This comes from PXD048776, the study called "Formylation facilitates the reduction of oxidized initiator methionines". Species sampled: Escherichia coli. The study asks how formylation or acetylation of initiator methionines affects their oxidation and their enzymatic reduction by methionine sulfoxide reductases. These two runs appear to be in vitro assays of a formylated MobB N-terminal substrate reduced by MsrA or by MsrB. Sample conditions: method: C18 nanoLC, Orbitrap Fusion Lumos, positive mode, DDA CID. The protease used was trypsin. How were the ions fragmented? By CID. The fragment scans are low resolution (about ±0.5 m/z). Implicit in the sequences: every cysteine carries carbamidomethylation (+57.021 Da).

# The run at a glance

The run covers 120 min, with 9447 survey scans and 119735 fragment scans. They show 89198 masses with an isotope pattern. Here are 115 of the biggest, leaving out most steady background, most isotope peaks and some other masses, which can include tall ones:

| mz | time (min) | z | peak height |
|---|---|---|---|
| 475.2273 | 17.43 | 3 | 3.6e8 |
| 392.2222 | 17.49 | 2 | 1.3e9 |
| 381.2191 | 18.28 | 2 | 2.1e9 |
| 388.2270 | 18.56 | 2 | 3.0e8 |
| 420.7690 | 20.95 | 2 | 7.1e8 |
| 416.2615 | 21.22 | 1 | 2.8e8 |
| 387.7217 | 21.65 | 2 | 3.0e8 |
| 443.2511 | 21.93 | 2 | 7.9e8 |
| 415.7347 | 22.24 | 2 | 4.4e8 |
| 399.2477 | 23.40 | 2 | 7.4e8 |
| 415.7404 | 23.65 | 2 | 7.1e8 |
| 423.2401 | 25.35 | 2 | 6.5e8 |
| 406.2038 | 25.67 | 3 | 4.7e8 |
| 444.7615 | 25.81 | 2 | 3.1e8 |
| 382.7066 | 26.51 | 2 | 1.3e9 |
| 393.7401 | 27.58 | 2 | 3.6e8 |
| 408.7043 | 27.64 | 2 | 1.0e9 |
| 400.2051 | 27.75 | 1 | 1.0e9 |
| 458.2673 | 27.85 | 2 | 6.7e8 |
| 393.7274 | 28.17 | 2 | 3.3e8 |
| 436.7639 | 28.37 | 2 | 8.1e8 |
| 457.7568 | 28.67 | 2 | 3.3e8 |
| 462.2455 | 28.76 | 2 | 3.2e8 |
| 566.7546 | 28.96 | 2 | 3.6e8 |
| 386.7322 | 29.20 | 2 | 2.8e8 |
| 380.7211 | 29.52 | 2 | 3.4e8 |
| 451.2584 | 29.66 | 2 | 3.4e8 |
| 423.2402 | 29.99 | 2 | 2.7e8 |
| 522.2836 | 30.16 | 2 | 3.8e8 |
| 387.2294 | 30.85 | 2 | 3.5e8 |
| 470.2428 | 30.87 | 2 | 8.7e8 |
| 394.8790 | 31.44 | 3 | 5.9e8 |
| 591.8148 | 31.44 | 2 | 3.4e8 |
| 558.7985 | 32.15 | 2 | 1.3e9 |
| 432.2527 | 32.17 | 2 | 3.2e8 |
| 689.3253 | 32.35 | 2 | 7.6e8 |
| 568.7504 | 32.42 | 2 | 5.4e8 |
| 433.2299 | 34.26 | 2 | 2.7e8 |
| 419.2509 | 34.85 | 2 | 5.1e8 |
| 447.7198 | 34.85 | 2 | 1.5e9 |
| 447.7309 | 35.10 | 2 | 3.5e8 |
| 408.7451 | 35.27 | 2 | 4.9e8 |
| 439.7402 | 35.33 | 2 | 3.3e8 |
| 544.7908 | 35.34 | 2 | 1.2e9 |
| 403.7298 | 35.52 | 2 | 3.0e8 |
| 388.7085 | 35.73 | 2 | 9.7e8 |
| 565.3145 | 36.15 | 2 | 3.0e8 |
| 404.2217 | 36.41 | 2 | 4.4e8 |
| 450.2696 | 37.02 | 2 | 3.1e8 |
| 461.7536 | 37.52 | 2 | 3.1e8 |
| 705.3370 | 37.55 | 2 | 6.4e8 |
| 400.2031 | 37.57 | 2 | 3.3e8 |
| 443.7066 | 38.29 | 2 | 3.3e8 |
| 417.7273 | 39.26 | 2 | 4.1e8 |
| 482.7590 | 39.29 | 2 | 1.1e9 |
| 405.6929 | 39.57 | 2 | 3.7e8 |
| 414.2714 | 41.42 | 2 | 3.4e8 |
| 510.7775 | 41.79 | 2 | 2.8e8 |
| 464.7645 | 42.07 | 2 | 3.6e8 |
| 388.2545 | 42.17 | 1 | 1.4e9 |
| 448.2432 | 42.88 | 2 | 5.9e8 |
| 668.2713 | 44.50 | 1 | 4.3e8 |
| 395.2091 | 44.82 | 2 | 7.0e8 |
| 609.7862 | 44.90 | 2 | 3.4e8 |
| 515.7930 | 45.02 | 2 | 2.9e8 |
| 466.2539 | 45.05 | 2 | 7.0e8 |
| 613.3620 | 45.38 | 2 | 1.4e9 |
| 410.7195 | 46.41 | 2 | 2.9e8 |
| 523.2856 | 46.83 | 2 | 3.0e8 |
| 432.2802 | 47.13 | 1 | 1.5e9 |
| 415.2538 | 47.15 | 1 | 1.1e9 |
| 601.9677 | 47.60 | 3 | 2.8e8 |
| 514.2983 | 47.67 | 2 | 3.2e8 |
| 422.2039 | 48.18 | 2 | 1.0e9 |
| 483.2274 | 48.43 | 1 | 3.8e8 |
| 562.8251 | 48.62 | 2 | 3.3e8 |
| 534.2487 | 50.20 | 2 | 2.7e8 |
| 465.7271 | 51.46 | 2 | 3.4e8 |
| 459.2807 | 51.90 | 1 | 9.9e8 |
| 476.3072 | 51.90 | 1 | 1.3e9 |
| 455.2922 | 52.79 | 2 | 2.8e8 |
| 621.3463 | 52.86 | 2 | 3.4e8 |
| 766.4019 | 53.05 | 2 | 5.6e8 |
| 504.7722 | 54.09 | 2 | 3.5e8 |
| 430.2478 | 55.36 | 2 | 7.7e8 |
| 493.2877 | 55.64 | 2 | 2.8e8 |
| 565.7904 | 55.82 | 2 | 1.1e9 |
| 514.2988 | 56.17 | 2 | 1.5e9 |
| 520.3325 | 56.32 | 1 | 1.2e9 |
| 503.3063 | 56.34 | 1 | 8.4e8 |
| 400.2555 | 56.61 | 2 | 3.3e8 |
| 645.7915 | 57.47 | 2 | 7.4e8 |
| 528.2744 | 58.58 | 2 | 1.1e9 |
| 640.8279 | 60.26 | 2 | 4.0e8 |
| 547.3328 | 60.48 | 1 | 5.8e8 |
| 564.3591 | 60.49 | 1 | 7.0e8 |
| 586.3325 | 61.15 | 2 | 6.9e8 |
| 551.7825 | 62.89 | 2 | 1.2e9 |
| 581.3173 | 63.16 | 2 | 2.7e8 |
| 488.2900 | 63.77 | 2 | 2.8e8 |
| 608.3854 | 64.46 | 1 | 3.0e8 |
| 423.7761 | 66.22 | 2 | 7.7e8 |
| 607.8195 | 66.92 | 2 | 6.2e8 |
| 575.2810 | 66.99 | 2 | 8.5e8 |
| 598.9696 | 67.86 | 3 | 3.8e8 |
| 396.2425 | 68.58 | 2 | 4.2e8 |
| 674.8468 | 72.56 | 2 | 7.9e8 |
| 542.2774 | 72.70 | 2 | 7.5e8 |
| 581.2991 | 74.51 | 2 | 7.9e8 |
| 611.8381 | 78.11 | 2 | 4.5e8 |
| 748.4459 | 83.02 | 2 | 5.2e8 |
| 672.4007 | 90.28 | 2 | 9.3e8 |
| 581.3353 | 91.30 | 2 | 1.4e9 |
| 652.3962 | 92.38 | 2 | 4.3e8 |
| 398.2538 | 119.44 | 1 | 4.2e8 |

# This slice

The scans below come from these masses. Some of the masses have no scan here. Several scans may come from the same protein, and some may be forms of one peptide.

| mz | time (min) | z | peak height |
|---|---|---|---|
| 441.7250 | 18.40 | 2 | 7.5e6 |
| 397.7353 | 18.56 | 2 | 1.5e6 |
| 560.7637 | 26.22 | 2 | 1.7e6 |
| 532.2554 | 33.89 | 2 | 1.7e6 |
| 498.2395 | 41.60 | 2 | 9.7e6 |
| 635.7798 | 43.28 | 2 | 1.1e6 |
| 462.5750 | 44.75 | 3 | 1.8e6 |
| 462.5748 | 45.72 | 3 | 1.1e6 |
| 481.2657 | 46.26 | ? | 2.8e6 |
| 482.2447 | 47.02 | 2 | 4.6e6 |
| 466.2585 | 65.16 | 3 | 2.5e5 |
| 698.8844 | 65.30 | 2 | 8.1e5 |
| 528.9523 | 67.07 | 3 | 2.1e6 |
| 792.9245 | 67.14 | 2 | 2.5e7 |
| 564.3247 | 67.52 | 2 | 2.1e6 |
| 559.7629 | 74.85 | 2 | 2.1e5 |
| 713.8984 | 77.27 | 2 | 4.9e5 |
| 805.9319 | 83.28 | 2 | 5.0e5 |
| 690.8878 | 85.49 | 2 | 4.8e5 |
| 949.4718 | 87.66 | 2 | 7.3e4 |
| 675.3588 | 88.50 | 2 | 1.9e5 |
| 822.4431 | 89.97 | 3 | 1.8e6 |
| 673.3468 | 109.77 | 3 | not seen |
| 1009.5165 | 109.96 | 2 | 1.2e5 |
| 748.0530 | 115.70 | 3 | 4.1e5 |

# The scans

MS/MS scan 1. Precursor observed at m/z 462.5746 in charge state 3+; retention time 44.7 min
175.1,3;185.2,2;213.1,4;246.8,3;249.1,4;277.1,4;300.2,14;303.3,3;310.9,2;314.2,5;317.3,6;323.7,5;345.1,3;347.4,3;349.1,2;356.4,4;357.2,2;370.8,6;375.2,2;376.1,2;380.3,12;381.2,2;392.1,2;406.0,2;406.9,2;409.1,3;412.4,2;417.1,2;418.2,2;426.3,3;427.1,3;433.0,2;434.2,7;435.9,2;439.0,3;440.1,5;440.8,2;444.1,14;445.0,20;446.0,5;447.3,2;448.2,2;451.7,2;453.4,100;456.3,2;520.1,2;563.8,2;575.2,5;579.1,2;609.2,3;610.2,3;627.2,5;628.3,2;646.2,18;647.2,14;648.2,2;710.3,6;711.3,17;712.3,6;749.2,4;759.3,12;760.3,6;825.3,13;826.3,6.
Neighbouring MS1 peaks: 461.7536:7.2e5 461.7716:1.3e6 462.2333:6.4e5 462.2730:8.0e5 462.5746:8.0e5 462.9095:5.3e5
Match: IH(+15.99)CSILAEDAIK
Certainty: 0.75
Runners-up: none close
Protein: Iron-sulfur cluster assembly scaffold protein IscU (iscU, P0ACD6), if the peptide is right
Explained peaks: 323.7 (y6++), 380.3 (y7++), 427.1 (b3), 575.2 (y5), 609.2 (b5-H2O), 627.2 (b5), 646.2 (y6), 759.3 (y7), 760.3 (y7 iso1)

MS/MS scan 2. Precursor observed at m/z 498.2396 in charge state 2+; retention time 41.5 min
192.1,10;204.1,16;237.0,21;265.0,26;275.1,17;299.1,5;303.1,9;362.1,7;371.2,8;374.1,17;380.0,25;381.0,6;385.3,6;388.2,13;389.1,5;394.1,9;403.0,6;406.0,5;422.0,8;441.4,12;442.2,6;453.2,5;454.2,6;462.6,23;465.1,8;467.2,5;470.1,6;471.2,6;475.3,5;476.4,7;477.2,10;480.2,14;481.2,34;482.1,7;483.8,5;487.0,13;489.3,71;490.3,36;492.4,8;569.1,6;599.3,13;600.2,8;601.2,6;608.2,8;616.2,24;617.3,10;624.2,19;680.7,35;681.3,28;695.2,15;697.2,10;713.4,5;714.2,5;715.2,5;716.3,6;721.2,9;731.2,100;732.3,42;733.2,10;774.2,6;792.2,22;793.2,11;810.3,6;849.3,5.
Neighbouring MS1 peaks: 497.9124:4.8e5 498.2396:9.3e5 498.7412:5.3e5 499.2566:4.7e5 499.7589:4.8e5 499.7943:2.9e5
Match: M(+31.99)TDLDLAGK
Certainty: 0.90
Runners-up: none close
Protein: Phosphoglycerate kinase (pgk, Q8XD03)
Explained peaks: 204.1 (y2), 237.0 (a2), 265.0 (b2), 275.1 (y3), 362.1 (b3-H2O), 371.2 (y4-NH3), 380.0 (b3), 381.0 (b3 iso1), 388.2 (y4), 389.1 (y4 iso1), 465.1 (a4), 489.3 (p-H2O++), 608.2 (b5), 616.2 (y6), 617.3 (y6 iso1), 713.4 (y7-H2O), 714.2 (y7-NH3), 721.2 (b6), 731.2 (y7), 732.3 (y7 iso1), 774.2 (b7-H2O), 792.2 (b7), 793.2 (b7 iso1), 849.3 (b8)

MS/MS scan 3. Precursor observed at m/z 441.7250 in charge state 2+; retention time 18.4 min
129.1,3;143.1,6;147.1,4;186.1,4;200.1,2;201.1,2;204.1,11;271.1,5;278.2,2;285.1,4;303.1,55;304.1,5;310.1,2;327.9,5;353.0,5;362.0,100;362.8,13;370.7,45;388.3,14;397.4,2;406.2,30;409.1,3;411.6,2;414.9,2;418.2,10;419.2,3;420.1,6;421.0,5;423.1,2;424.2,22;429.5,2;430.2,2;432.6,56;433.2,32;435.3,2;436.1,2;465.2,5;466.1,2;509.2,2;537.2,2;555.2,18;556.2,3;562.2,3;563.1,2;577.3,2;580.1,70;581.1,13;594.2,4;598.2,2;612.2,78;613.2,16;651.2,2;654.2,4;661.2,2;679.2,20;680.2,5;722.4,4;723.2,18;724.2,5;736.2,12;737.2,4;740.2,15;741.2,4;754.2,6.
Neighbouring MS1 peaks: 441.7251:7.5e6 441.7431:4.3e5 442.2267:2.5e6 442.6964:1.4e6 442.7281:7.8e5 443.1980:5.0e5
Match: AAQGHDVGK
Certainty: 0.99
Runners-up: none close
Protein: Phosphoglycerate kinase (pgk, Q8XD03)
Explained peaks: 129.1 (y1-H2O), 143.1 (b2), 147.1 (y1), 204.1 (y2), 271.1 (b3), 285.1 (y3-H2O), 303.1 (y3), 310.1 (b4-H2O), 370.7 (y7++), 406.2 (y8++), 418.2 (y4), 419.2 (y4 iso1), 432.6 (p-H2O++), 465.2 (b5), 466.1 (b5 iso1), 537.2 (y5-H2O), 555.2 (y5), 556.2 (y5 iso1), 562.2 (b6-H2O), 580.1 (b6), 581.1 (b6 iso1), 594.2 (y6-H2O), 612.2 (y6), 613.2 (y6 iso1), 651.2 (a7), 661.2 (b7-H2O), 679.2 (b7), 680.2 (b7 iso1), 723.2 (y7-NH3), 724.2 (y7-NH3 iso1), 736.2 (b8), 737.2 (b8 iso1), 740.2 (y7), 741.2 (y7 iso1)

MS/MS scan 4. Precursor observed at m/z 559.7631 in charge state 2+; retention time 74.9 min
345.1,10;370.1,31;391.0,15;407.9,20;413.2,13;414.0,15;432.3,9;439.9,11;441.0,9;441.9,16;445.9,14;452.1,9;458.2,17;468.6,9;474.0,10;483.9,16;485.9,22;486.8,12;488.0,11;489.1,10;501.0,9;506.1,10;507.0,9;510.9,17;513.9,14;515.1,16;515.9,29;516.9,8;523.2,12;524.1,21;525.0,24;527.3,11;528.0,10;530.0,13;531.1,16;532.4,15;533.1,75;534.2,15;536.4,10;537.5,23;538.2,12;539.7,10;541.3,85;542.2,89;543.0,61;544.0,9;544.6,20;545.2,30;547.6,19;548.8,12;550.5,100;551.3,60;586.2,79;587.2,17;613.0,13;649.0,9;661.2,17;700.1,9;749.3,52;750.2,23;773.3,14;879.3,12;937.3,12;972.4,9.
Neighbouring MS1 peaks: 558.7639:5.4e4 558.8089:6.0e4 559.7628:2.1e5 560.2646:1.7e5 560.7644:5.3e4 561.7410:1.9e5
Match: VNMLQYSTY
Certainty: 0.98
Runners-up: none close
Protein: Acetyl-coenzyme A carboxylase carboxyl transferase subunit alpha (accA, P0ABD6)
Explained peaks: 345.1 (b3), 370.1 (y3), 458.2 (b4), 533.1 (y4), 534.2 (y4 iso1), 550.5 (p-H2O++), 586.2 (b5), 587.2 (b5 iso1), 661.2 (y5), 749.3 (b6), 750.2 (b6 iso1), 937.3 (b8)

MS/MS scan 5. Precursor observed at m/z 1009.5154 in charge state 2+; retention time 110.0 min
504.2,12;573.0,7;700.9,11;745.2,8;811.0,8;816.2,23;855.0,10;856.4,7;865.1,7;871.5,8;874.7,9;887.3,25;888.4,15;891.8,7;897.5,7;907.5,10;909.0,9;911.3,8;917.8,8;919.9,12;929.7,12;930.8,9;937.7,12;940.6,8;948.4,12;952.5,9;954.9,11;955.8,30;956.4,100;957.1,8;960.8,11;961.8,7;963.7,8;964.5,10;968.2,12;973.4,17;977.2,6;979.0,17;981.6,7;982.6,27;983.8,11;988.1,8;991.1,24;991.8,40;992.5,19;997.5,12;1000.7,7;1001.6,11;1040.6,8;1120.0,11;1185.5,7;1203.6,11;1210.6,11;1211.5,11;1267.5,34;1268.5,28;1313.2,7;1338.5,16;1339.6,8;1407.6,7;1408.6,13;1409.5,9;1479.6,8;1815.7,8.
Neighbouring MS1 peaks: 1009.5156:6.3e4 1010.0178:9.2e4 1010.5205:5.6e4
Match: none found

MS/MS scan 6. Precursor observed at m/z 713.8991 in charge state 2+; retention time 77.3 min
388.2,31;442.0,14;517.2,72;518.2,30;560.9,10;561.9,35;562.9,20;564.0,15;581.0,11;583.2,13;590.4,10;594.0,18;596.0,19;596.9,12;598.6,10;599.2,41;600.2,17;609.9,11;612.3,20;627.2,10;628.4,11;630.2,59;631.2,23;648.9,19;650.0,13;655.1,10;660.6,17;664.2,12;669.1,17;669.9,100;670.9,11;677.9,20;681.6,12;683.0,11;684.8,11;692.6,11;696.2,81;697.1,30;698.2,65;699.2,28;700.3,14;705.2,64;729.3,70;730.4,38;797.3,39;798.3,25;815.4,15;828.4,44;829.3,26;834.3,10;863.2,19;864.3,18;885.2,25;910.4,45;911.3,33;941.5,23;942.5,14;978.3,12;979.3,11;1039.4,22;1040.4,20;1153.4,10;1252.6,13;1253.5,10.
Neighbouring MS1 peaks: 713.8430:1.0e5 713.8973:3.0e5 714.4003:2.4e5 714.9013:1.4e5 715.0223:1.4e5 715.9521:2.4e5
Match: VAEGELVVLENVR
Certainty: 0.99
Runners-up: none close
Protein: Phosphoglycerate kinase (pgk, Q8XD03)
Explained peaks: 388.2 (y3), 517.2 (y4), 518.2 (y4 iso1), 599.2 (b6), 600.2 (b6 iso1), 612.3 (y5-H2O), 630.2 (y5), 631.2 (y5 iso1), 664.2 (y12++), 698.2 (b7), 699.2 (b7 iso1), 705.2 (p-H2O++), 729.3 (y6), 730.4 (y6 iso1), 797.3 (b8), 798.3 (b8 iso1), 828.4 (y7), 829.3 (y7 iso1), 910.4 (b9), 911.3 (b9 iso1), 941.5 (y8), 942.5 (y8 iso1), 1039.4 (b10), 1153.4 (b11), 1252.6 (b12), 1253.5 (b12 iso1)

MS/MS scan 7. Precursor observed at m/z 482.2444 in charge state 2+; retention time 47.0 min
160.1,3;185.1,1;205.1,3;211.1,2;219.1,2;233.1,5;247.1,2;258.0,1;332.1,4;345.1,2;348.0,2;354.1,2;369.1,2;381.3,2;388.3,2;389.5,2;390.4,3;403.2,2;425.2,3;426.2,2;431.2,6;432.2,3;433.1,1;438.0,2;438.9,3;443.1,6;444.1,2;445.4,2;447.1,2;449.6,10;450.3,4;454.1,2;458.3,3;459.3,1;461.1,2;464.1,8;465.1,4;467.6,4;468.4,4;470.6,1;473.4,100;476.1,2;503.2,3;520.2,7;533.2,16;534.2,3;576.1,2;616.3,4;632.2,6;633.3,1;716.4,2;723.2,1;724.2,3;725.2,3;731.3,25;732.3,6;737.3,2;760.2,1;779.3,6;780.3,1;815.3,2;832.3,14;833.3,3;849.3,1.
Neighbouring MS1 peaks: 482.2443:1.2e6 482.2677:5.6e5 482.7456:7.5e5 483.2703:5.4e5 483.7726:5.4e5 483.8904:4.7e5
Relative to scan 2, this peptide measures about 31.99 Da lighter. Shared peaks include that scan's y4, y6 and y7. Moved by the same mass: scan 2's b2 to 233.1.
Match: MTDLDLAGK
Certainty: 0.99
Runners-up: none close
Protein: Phosphoglycerate kinase (pgk, Q8XD03)
Explained peaks: 205.1 (a2), 233.1 (b2), 388.3 (y4), 443.1 (b4-H2O), 444.1 (b4-H2O iso1), 473.4 (p-H2O++), 503.2 (y5), 616.3 (y6), 731.3 (y7), 832.3 (y8), 833.3 (y8 iso1)

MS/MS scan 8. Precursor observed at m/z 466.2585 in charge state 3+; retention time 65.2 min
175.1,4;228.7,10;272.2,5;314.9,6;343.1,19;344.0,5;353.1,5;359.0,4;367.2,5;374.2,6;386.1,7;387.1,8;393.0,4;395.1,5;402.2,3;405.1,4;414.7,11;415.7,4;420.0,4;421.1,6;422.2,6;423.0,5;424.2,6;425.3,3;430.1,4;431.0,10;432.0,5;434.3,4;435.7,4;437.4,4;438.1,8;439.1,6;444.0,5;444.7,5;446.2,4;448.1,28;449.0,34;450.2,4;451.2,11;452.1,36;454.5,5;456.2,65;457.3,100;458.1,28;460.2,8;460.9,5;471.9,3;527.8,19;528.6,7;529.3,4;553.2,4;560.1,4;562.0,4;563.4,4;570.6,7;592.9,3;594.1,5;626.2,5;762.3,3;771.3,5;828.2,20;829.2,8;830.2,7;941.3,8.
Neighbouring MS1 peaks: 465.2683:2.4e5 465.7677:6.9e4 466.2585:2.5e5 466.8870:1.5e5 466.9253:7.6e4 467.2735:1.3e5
Match: APLAAEAM(+15.99)GIIAPR
Certainty: 0.99
Runners-up: none close
Protein: Acetyl-coenzyme A carboxylase carboxyl transferase subunit alpha (accA, P0ABD6)
Explained peaks: 175.1 (y1), 228.7 (y4++), 272.2 (y2), 343.1 (y3), 353.1 (b4), 387.1 (y7++), 414.7 (b9++), 424.2 (b5), 438.1 (y4-H2O), 456.2 (y4), 527.8 (b11++), 553.2 (b6), 626.2 (y6), 771.3 (b8), 828.2 (b9), 829.2 (b9 iso1), 941.3 (b10)

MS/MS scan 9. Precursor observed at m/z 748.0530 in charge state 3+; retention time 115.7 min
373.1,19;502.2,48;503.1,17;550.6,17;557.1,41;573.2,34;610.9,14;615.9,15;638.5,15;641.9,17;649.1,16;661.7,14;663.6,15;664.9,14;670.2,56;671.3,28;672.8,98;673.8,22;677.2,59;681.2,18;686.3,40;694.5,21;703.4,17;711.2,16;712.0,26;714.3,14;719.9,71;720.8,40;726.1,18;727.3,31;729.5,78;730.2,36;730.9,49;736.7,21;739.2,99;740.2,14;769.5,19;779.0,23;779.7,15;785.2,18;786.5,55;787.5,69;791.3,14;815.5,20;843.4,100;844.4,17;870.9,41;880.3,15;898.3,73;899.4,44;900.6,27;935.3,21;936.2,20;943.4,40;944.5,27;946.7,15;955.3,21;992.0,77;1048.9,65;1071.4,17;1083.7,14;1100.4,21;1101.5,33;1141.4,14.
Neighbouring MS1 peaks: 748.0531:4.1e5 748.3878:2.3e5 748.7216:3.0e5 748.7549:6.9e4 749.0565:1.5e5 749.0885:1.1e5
Match: ADEQILDIGDASAQELAEILK
Certainty: 0.99
Runners-up: none close
Protein: Phosphoglycerate kinase (pgk, Q8XD03)
Explained peaks: 373.1 (y3), 502.2 (y4), 503.1 (y4 iso1), 557.1 (b5), 573.2 (y5), 670.2 (b6), 671.3 (b6 iso1), 672.8 (y13++), 686.3 (y6), 714.3 (b14++), 729.5 (y14++), 779.0 (b15++), 785.2 (b7), 815.5 (y7), 843.4 (y16++), 870.9 (b17++), 880.3 (b8-H2O), 898.3 (b8), 899.4 (b8 iso1), 935.3 (b18++), 943.4 (y8), 944.5 (y8 iso1), 955.3 (b9), 992.0 (b19++), 1048.9 (b20++), 1101.5 (y10), 1141.4 (b11)

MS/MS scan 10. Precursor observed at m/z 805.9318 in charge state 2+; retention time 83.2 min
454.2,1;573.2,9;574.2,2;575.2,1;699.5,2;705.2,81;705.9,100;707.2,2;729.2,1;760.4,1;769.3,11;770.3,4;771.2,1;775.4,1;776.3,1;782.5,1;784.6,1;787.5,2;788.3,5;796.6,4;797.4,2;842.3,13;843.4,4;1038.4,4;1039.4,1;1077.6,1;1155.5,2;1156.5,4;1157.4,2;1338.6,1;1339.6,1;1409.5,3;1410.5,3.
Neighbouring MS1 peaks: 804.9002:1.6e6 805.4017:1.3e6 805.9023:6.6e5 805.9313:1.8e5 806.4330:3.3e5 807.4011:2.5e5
Match: (+26.02)-LLTTCNIPVPSDVR
Certainty: 0.40
Runners-up: none close
Protein: Phosphoglycerate kinase (pgk, Q8XD03), if the peptide is right
Explained peaks: 573.2 (y5), 574.2 (y5 iso1), 729.2 (b6), 769.3 (y7), 770.3 (y7 iso1), 842.3 (b7), 843.4 (b7 iso1), 1038.4 (b9), 1039.4 (b9 iso1), 1156.5 (y10), 1157.4 (y10 iso1)

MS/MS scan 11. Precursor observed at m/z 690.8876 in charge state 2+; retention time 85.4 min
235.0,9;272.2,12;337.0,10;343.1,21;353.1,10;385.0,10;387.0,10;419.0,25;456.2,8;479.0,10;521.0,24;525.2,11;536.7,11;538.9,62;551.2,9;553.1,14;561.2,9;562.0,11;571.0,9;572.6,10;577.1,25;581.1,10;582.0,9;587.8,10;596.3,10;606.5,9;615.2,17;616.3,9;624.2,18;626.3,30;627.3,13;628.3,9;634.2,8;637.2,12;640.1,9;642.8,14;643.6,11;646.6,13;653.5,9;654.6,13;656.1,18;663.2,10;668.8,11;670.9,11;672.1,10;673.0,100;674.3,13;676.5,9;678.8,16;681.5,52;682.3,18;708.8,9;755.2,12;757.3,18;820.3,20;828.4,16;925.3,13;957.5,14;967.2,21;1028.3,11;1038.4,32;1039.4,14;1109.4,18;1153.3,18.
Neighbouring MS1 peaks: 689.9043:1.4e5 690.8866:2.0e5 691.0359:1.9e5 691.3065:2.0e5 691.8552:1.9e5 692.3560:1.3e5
Compared with scan 8, this peptide measures about 15.99 Da lighter. Recurring here: scan 8's b4, b6, y3, y4 and y6. Shifted by that mass: scan 8's b8 to 755.2, b10 to 925.3.
Match: APLAAEAMGIIAPR
Certainty: 0.99
Runners-up: none close
Protein: Acetyl-coenzyme A carboxylase carboxyl transferase subunit alpha (accA, P0ABD6)
Explained peaks: 343.1 (y3), 353.1 (b4), 456.2 (y4), 525.2 (a6), 551.2 (y5-H2O), 553.1 (b6), 624.2 (b7), 626.3 (y6), 627.3 (y6 iso1), 681.5 (p-H2O++), 755.2 (b8), 757.3 (y7), 828.4 (y8), 925.3 (b10), 957.5 (y9), 1028.3 (y10), 1038.4 (b11), 1039.4 (b11 iso1), 1109.4 (b12)

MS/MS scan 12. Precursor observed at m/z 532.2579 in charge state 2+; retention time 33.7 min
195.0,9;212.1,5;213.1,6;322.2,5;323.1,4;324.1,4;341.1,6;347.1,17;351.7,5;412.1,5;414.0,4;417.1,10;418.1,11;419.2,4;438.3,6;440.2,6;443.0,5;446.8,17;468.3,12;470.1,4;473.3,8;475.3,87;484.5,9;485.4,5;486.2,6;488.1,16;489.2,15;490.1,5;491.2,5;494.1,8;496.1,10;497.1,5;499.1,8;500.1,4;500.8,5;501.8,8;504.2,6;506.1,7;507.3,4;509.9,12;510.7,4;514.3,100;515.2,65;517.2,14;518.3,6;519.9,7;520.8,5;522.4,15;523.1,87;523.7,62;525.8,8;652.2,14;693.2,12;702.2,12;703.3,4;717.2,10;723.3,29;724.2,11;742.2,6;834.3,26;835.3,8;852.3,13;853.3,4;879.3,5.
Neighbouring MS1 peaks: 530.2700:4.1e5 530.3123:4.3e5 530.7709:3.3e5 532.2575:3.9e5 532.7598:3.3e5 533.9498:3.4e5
Match: NPEAM(+31.99)AASLK
Certainty: 0.90
Runners-up: none close
Protein: Acetyl-coenzyme A carboxylase carboxyl transferase subunit alpha (accA, P0ABD6)
Explained peaks: 195.0 (b2-NH3), 212.1 (b2), 341.1 (b3), 347.1 (y3), 412.1 (b4), 418.1 (y4), 419.2 (y4 iso1), 475.3 (y9++), 489.2 (y5), 490.1 (y5 iso1), 523.1 (p-H2O++), 652.2 (y6), 717.2 (b7), 723.3 (y7), 724.2 (y7 iso1), 834.3 (y8-H2O), 852.3 (y8), 853.3 (y8 iso1)

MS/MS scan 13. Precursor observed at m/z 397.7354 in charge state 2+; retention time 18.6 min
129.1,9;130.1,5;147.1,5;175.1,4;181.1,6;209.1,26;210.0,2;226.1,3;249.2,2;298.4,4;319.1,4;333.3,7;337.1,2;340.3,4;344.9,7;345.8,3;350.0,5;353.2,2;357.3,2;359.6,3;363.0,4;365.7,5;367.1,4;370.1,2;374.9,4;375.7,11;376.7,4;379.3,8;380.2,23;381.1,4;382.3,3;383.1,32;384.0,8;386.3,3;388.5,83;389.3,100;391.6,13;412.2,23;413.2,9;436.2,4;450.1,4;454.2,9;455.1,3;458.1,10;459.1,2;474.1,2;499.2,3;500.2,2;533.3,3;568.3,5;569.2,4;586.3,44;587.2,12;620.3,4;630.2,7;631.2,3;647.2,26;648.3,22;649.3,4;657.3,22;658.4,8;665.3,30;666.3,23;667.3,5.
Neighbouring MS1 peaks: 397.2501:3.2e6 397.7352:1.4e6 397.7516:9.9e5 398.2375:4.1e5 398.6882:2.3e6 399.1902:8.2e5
Match: HAQIVAR
Certainty: 0.99
Runners-up: none close
Protein: RecBCD enzyme subunit RecB (recB, P08394)
Explained peaks: 175.1 (y1), 181.1 (a2), 209.1 (b2), 319.1 (b3-H2O), 337.1 (b3), 388.5 (p-H2O++), 450.1 (b4), 458.1 (y4), 459.1 (y4 iso1), 586.3 (y5), 587.2 (y5 iso1), 620.3 (b6), 657.3 (y6), 658.4 (y6 iso1)

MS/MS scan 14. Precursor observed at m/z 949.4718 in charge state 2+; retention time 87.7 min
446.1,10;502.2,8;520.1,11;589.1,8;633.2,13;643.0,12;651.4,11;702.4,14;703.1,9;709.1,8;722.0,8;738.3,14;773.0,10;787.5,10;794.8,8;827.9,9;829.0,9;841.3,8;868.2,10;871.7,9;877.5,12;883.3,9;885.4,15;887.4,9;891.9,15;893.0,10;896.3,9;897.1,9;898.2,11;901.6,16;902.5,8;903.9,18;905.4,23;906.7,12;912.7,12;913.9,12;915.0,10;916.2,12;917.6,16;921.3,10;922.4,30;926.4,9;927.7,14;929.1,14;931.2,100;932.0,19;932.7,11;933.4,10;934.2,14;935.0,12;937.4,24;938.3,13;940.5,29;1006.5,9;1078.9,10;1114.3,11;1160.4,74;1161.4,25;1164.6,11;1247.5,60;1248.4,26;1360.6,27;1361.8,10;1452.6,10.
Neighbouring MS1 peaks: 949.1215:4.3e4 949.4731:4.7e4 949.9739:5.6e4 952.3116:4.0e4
Match: STYSVISPEGCASILWK
Certainty: 0.90
Runners-up: none close
Protein: Acetyl-coenzyme A carboxylase carboxyl transferase subunit alpha (accA, P0ABD6)
Explained peaks: 446.1 (y3), 520.1 (b5-H2O), 633.2 (b6-H2O), 738.3 (b7), 877.5 (y7), 940.5 (p-H2O++), 1160.4 (y10), 1161.4 (y10 iso1), 1247.5 (y11), 1248.4 (y11 iso1), 1360.6 (y12), 1361.8 (y12 iso1), 1452.6 (b14)

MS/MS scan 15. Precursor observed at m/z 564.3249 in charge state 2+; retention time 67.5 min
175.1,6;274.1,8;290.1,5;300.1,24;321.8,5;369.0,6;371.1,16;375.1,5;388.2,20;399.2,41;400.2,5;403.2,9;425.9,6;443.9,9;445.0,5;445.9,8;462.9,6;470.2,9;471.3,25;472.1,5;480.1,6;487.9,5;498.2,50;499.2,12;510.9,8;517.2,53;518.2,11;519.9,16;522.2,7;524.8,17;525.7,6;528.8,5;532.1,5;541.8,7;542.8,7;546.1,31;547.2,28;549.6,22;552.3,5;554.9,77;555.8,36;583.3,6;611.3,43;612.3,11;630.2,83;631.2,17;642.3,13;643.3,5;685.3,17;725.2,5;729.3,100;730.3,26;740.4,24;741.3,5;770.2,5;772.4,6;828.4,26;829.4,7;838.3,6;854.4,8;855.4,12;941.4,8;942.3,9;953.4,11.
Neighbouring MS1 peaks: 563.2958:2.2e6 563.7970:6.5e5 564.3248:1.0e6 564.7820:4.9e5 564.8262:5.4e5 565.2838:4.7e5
Against scan 6, this peptide measures about 299.15 Da lighter. Shared peaks include scan 6's y3, y4, y5, y6, y7 and y8. Shifted by that mass: scan 6's b6 to 300.1 (b3 here), b7 to 399.2 (b4 here), b8 to 498.2 (b5 here), b9 to 611.3 (b6 here), b10 to 740.4 (b7 here).
Match: GELVVLENVR
Certainty: 0.99
Runners-up: none close
Protein: Phosphoglycerate kinase (pgk, Q8XD03)
Explained peaks: 175.1 (y1), 274.1 (y2), 300.1 (b3), 371.1 (y3-NH3 or a4), 388.2 (y3), 399.2 (b4), 400.2 (b4 iso1), 470.2 (a5), 471.3 (y8++), 480.1 (b5-H2O), 498.2 (b5), 517.2 (y4), 518.2 (y4 iso1), 554.9 (p-H2O++), 611.3 (b6), 630.2 (y5), 631.2 (y5 iso1), 729.3 (y6), 730.3 (y6 iso1), 740.4 (b7), 741.3 (b7 iso1), 828.4 (y7), 829.4 (y7 iso1), 854.4 (b8), 941.4 (y8), 953.4 (b9)

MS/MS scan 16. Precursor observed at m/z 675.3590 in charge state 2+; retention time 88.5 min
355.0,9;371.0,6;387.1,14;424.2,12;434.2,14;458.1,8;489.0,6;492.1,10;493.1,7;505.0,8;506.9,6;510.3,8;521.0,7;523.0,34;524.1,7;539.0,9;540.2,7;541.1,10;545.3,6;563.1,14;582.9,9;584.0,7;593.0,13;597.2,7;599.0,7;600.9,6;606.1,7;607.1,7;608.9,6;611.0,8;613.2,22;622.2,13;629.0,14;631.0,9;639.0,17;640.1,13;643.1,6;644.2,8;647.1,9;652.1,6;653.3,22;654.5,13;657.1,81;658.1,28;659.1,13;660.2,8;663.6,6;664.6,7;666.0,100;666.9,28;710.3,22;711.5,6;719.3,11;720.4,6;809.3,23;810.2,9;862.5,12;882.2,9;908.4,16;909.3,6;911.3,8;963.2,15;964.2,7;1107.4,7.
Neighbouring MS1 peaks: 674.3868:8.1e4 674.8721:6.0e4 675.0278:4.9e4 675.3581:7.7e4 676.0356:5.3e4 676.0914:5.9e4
Match: EIAQVVFETWK
Certainty: 0.99
Runners-up: none close
Protein: RecBCD enzyme subunit RecB (recB, P08394)
Explained peaks: 424.2 (b4-H2O), 434.2 (y3), 523.0 (b5-H2O), 541.1 (b5), 563.1 (y4), 611.0 (y10++), 622.2 (b6-H2O), 666.0 (p-H2O++), 710.3 (y5), 711.5 (y5 iso1), 809.3 (y6), 810.2 (y6 iso1), 908.4 (y7), 909.3 (y7 iso1), 1107.4 (y9)

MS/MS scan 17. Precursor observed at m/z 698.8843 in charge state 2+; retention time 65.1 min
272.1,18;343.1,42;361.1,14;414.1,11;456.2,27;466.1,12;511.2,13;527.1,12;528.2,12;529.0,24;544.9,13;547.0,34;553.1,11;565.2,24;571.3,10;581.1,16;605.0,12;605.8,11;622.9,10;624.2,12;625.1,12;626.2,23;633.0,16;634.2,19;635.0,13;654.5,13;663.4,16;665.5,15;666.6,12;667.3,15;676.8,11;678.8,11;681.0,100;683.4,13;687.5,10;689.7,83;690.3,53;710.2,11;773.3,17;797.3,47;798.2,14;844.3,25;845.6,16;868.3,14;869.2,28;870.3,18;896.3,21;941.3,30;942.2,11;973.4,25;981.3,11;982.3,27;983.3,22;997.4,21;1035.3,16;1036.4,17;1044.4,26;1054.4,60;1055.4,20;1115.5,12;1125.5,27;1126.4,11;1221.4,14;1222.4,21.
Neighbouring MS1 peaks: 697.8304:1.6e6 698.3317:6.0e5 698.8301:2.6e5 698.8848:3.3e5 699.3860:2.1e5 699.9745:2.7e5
Same neutral mass as scan 8, at another charge and at about the same time. Shared peaks include scan 8's b6, b10, y2, y3, y4 and y6.
Match: APLAAEAM(+15.99)GIIAPR
Certainty: 0.99
Runners-up: none close
Protein: Acetyl-coenzyme A carboxylase carboxyl transferase subunit alpha (accA, P0ABD6)
Explained peaks: 272.1 (y2), 343.1 (y3), 456.2 (y4), 553.1 (b6), 624.2 (b7), 626.2 (y6), 663.4 (y13++), 689.7 (p-H2O++), 773.3 (y7), 844.3 (y8), 941.3 (b10), 942.2 (b10 iso1), 973.4 (y9), 1036.4 (b11-H2O), 1044.4 (y10), 1054.4 (b11), 1055.4 (b11 iso1), 1115.5 (y11), 1125.5 (b12), 1126.4 (b12 iso1)

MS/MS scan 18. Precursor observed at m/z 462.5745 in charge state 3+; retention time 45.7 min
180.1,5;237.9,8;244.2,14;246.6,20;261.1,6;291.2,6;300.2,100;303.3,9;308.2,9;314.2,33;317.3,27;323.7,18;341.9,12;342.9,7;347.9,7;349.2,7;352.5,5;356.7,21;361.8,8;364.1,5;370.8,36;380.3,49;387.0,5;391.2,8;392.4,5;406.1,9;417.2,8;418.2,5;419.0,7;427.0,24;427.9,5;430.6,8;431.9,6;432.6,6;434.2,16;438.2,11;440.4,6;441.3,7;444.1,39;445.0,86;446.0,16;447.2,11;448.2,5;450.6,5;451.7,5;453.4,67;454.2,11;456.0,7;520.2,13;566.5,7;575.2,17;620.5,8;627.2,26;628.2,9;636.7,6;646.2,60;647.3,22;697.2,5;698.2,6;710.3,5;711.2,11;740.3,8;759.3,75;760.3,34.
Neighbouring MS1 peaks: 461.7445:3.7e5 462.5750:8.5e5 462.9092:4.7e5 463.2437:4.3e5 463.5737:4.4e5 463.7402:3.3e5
Match: IH(+15.99)CSILAEDAIK
Certainty: 0.75
Runners-up: none close
Protein: Iron-sulfur cluster assembly scaffold protein IscU (iscU, P0ACD6), if the peptide is right
Explained peaks: 314.2 (b5++), 323.7 (y6++), 361.8 (b6-H2O++), 370.8 (b6++), 380.3 (y7++), 406.1 (b7++), 427.0 (b3), 427.9 (b3 iso1), 575.2 (y5), 620.5 (b11++), 627.2 (b5), 628.2 (b5 iso1), 636.7 (y11++), 646.2 (y6), 647.3 (y6 iso1), 740.3 (b6), 759.3 (y7), 760.3 (y7 iso1)

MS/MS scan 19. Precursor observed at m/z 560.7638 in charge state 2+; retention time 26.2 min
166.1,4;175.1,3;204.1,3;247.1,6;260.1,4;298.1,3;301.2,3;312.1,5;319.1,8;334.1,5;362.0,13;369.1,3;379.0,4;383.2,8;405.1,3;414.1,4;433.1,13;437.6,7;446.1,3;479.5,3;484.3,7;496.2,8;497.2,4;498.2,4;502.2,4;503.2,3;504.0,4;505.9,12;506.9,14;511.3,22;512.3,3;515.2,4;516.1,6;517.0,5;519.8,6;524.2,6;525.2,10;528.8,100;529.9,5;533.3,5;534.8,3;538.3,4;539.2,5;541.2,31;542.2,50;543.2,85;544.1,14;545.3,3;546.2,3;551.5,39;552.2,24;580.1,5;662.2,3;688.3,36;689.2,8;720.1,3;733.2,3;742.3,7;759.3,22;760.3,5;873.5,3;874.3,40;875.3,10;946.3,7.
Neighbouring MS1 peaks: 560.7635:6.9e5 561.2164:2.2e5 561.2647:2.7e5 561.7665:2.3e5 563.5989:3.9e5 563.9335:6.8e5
Match: VM(+15.99)DAFGTAHR
Certainty: 0.99
Runners-up: none close
Protein: Phosphoglycerate kinase (pgk, Q8XD03)
Explained peaks: 175.1 (y1), 247.1 (b2), 312.1 (y2), 334.1 (a3), 362.0 (b3), 383.2 (y3), 405.1 (a4), 433.1 (b4), 437.6 (y8++), 484.3 (y4), 511.3 (y9++), 524.2 (y5-NH3), 541.2 (y5), 551.5 (p-H2O++), 580.1 (b5), 688.3 (y6), 689.2 (y6 iso1), 742.3 (y7-NH3), 759.3 (y7), 760.3 (y7 iso1), 874.3 (y8), 875.3 (y8 iso1), 946.3 (b9)

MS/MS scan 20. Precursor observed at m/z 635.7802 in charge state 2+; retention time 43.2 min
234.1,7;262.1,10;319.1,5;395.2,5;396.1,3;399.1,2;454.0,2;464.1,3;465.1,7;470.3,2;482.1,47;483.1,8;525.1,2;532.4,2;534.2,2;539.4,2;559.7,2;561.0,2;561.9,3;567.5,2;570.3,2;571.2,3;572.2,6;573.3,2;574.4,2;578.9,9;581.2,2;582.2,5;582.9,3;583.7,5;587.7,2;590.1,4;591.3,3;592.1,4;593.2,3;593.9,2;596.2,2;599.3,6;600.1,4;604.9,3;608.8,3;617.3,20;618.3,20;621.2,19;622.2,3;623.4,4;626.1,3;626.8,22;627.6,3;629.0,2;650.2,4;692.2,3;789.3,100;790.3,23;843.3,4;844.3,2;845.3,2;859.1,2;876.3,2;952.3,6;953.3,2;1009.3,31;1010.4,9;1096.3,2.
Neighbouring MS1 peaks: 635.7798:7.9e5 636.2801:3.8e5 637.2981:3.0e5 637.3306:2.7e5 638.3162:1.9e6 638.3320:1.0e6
Match: NFGM(+31.99)PAPEGYR
Certainty: 0.90
Runners-up: none close
Protein: Acetyl-coenzyme A carboxylase carboxyl transferase subunit alpha (accA, P0ABD6)
Explained peaks: 234.1 (a2), 262.1 (b2), 319.1 (b3), 454.0 (a4), 464.1 (b4-H2O), 465.1 (b4-NH3), 482.1 (b4), 483.1 (b4 iso1), 578.9 (y10++), 621.2 (y5), 626.8 (p-H2O++), 650.2 (b6), 692.2 (y6), 789.3 (y7), 790.3 (y7 iso1), 876.3 (b8), 952.3 (y8), 953.3 (y8 iso1), 1009.3 (y9), 1010.4 (y9 iso1), 1096.3 (b10)

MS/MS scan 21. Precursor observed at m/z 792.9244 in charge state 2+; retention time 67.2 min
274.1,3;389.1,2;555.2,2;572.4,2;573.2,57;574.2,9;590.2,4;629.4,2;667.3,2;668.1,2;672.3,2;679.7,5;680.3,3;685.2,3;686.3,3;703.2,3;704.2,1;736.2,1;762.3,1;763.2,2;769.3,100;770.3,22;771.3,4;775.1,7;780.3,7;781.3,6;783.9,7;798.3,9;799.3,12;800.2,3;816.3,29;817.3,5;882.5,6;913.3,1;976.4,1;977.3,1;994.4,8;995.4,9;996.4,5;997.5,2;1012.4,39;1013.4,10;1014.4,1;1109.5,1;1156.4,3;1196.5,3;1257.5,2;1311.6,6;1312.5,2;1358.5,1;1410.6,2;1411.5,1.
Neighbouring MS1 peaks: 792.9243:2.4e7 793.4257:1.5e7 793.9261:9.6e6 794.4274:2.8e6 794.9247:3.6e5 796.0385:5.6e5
Match: LLTTCNIPVPSDVR
Certainty: 0.99
Runners-up: none close
Protein: Phosphoglycerate kinase (pgk, Q8XD03)
Explained peaks: 274.1 (y2), 573.2 (y5), 574.2 (y5 iso1), 672.3 (y6), 679.7 (y12++), 685.2 (b6-H2O), 686.3 (b6-NH3), 703.2 (b6), 704.2 (b6 iso1), 769.3 (y7), 770.3 (y7 iso1), 783.9 (p-H2O++), 798.3 (b7-H2O), 799.3 (b7-NH3), 800.2 (b7-NH3 iso1), 816.3 (b7), 817.3 (b7 iso1), 882.5 (y8), 994.4 (b9-H2O), 995.4 (b9-NH3), 1012.4 (b9), 1013.4 (b9 iso1), 1109.5 (b10), 1156.4 (y10), 1196.5 (b11), 1257.5 (y11), 1311.6 (b12), 1312.5 (b12 iso1)

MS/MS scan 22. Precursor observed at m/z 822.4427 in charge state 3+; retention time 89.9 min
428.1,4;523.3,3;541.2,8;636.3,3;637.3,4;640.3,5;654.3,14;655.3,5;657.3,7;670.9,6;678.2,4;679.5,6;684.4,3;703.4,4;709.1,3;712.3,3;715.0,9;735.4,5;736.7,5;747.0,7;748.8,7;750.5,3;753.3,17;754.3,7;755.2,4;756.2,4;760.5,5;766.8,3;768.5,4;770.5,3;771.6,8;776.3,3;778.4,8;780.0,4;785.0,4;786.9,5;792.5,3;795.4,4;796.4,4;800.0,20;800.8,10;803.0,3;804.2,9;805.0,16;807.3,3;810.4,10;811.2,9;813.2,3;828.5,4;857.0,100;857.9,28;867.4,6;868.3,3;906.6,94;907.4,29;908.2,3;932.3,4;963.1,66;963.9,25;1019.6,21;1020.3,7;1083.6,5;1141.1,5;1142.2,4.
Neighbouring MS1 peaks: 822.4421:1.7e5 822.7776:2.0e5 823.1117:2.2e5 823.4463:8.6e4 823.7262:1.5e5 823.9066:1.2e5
Match: IADQLIVGGGIANTFIAAQGHDVGK
Certainty: 0.99
Runners-up: none close
Protein: Phosphoglycerate kinase (pgk, Q8XD03)
Explained peaks: 428.1 (b4), 541.2 (b5), 654.3 (b6), 655.3 (b6 iso1), 715.0 (y14++), 753.3 (b7), 754.3 (b7 iso1), 800.0 (y16++), 810.4 (b8), 857.0 (y18++), 867.4 (b9), 868.3 (b9 iso1), 906.6 (y19++), 963.1 (y20++), 1019.6 (y21++ or b11-H2O), 1083.6 (y22++), 1141.1 (y23++)

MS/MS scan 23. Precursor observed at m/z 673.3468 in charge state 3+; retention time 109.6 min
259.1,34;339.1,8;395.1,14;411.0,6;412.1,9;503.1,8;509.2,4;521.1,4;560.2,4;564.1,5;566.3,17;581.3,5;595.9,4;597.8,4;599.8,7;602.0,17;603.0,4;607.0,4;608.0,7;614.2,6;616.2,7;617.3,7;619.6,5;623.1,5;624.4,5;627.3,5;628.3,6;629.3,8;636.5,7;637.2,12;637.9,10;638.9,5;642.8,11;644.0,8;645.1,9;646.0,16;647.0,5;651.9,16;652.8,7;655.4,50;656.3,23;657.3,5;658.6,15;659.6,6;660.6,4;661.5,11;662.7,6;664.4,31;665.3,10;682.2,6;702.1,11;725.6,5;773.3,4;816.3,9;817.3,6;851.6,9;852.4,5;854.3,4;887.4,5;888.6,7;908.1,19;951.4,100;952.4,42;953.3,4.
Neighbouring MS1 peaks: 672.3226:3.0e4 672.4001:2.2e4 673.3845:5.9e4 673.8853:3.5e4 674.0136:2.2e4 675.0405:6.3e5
Match: FADVACAGP(+15.99)LLAAELDALGK
Certainty: 0.35
Runners-up: none close
Protein: Phosphoglycerate kinase (pgk, Q8XD03), if the peptide is right
Explained peaks: 566.3 (b11++), 602.0 (b12++), 637.2 (b13++), 642.8 (y13++), 664.4 (b6), 665.3 (b6 iso1), 702.1 (b14++), 816.3 (y8 or b16++), 851.6 (b17++), 908.1 (b18++)

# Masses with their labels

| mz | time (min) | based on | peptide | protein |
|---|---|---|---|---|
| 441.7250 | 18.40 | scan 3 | AAQGHDVGK | pgk |
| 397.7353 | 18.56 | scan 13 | HAQIVAR | recB |
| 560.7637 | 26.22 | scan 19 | VM(+15.99)DAFGTAHR | pgk |
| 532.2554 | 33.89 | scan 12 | NPEAM(+31.99)AASLK | accA |
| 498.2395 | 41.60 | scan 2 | M(+31.99)TDLDLAGK | pgk |
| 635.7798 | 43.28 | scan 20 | NFGM(+31.99)PAPEGYR | accA |
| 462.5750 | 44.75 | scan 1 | IH(+15.99)CSILAEDAIK (uncertain) | iscU, if the peptide is right |
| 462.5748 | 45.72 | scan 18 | IH(+15.99)CSILAEDAIK (uncertain) | iscU, if the peptide is right |
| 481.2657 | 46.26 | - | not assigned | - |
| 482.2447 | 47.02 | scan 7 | MTDLDLAGK | pgk |
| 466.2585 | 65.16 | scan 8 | APLAAEAM(+15.99)GIIAPR | accA |
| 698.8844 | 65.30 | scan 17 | APLAAEAM(+15.99)GIIAPR | accA |
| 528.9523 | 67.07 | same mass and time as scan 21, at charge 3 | LLTTCNIPVPSDVR | pgk |
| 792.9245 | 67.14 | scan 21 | LLTTCNIPVPSDVR | pgk |
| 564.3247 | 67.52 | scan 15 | GELVVLENVR | pgk |
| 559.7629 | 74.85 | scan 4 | VNMLQYSTY | accA |
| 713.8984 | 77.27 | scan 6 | VAEGELVVLENVR | pgk |
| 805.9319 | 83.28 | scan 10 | (+26.02)-LLTTCNIPVPSDVR (only a guess) | pgk, if the peptide is right |
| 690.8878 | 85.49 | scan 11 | APLAAEAMGIIAPR | accA |
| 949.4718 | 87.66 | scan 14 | STYSVISPEGCASILWK | accA |
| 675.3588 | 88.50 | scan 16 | EIAQVVFETWK | recB |
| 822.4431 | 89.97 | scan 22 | IADQLIVGGGIANTFIAAQGHDVGK | pgk |
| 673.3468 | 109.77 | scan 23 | FADVACAGP(+15.99)LLAAELDALGK (only a guess) | pgk, if the peptide is right |
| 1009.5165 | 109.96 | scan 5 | not assigned | - |
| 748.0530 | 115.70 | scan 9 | ADEQILDIGDASAQELAEILK | pgk |

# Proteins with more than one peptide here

- Scans 2, 3, 6, 7, 9, 15, 19, 21 and 22: 8 peptides of Phosphoglycerate kinase (pgk, Q8XD03). These scans cover residues 6-14, 101-113, 137-146, 207-231, 245-258 and 279-299 of its 387 residues. Scans 10 and 23 may belong here too.
- Scans 4, 8, 11, 12, 14, 17 and 20: 5 peptides of Acetyl-coenzyme A carboxylase carboxyl transferase subunit alpha (accA, P0ABD6). These scans cover residues 131-141, 217-239, 244-257 and 278-287 of its 319 residues.
- Scans 13 and 16: 2 peptides of RecBCD enzyme subunit RecB (recB, P08394). These scans cover residues 178-188 and 222-228 of its 1180 residues.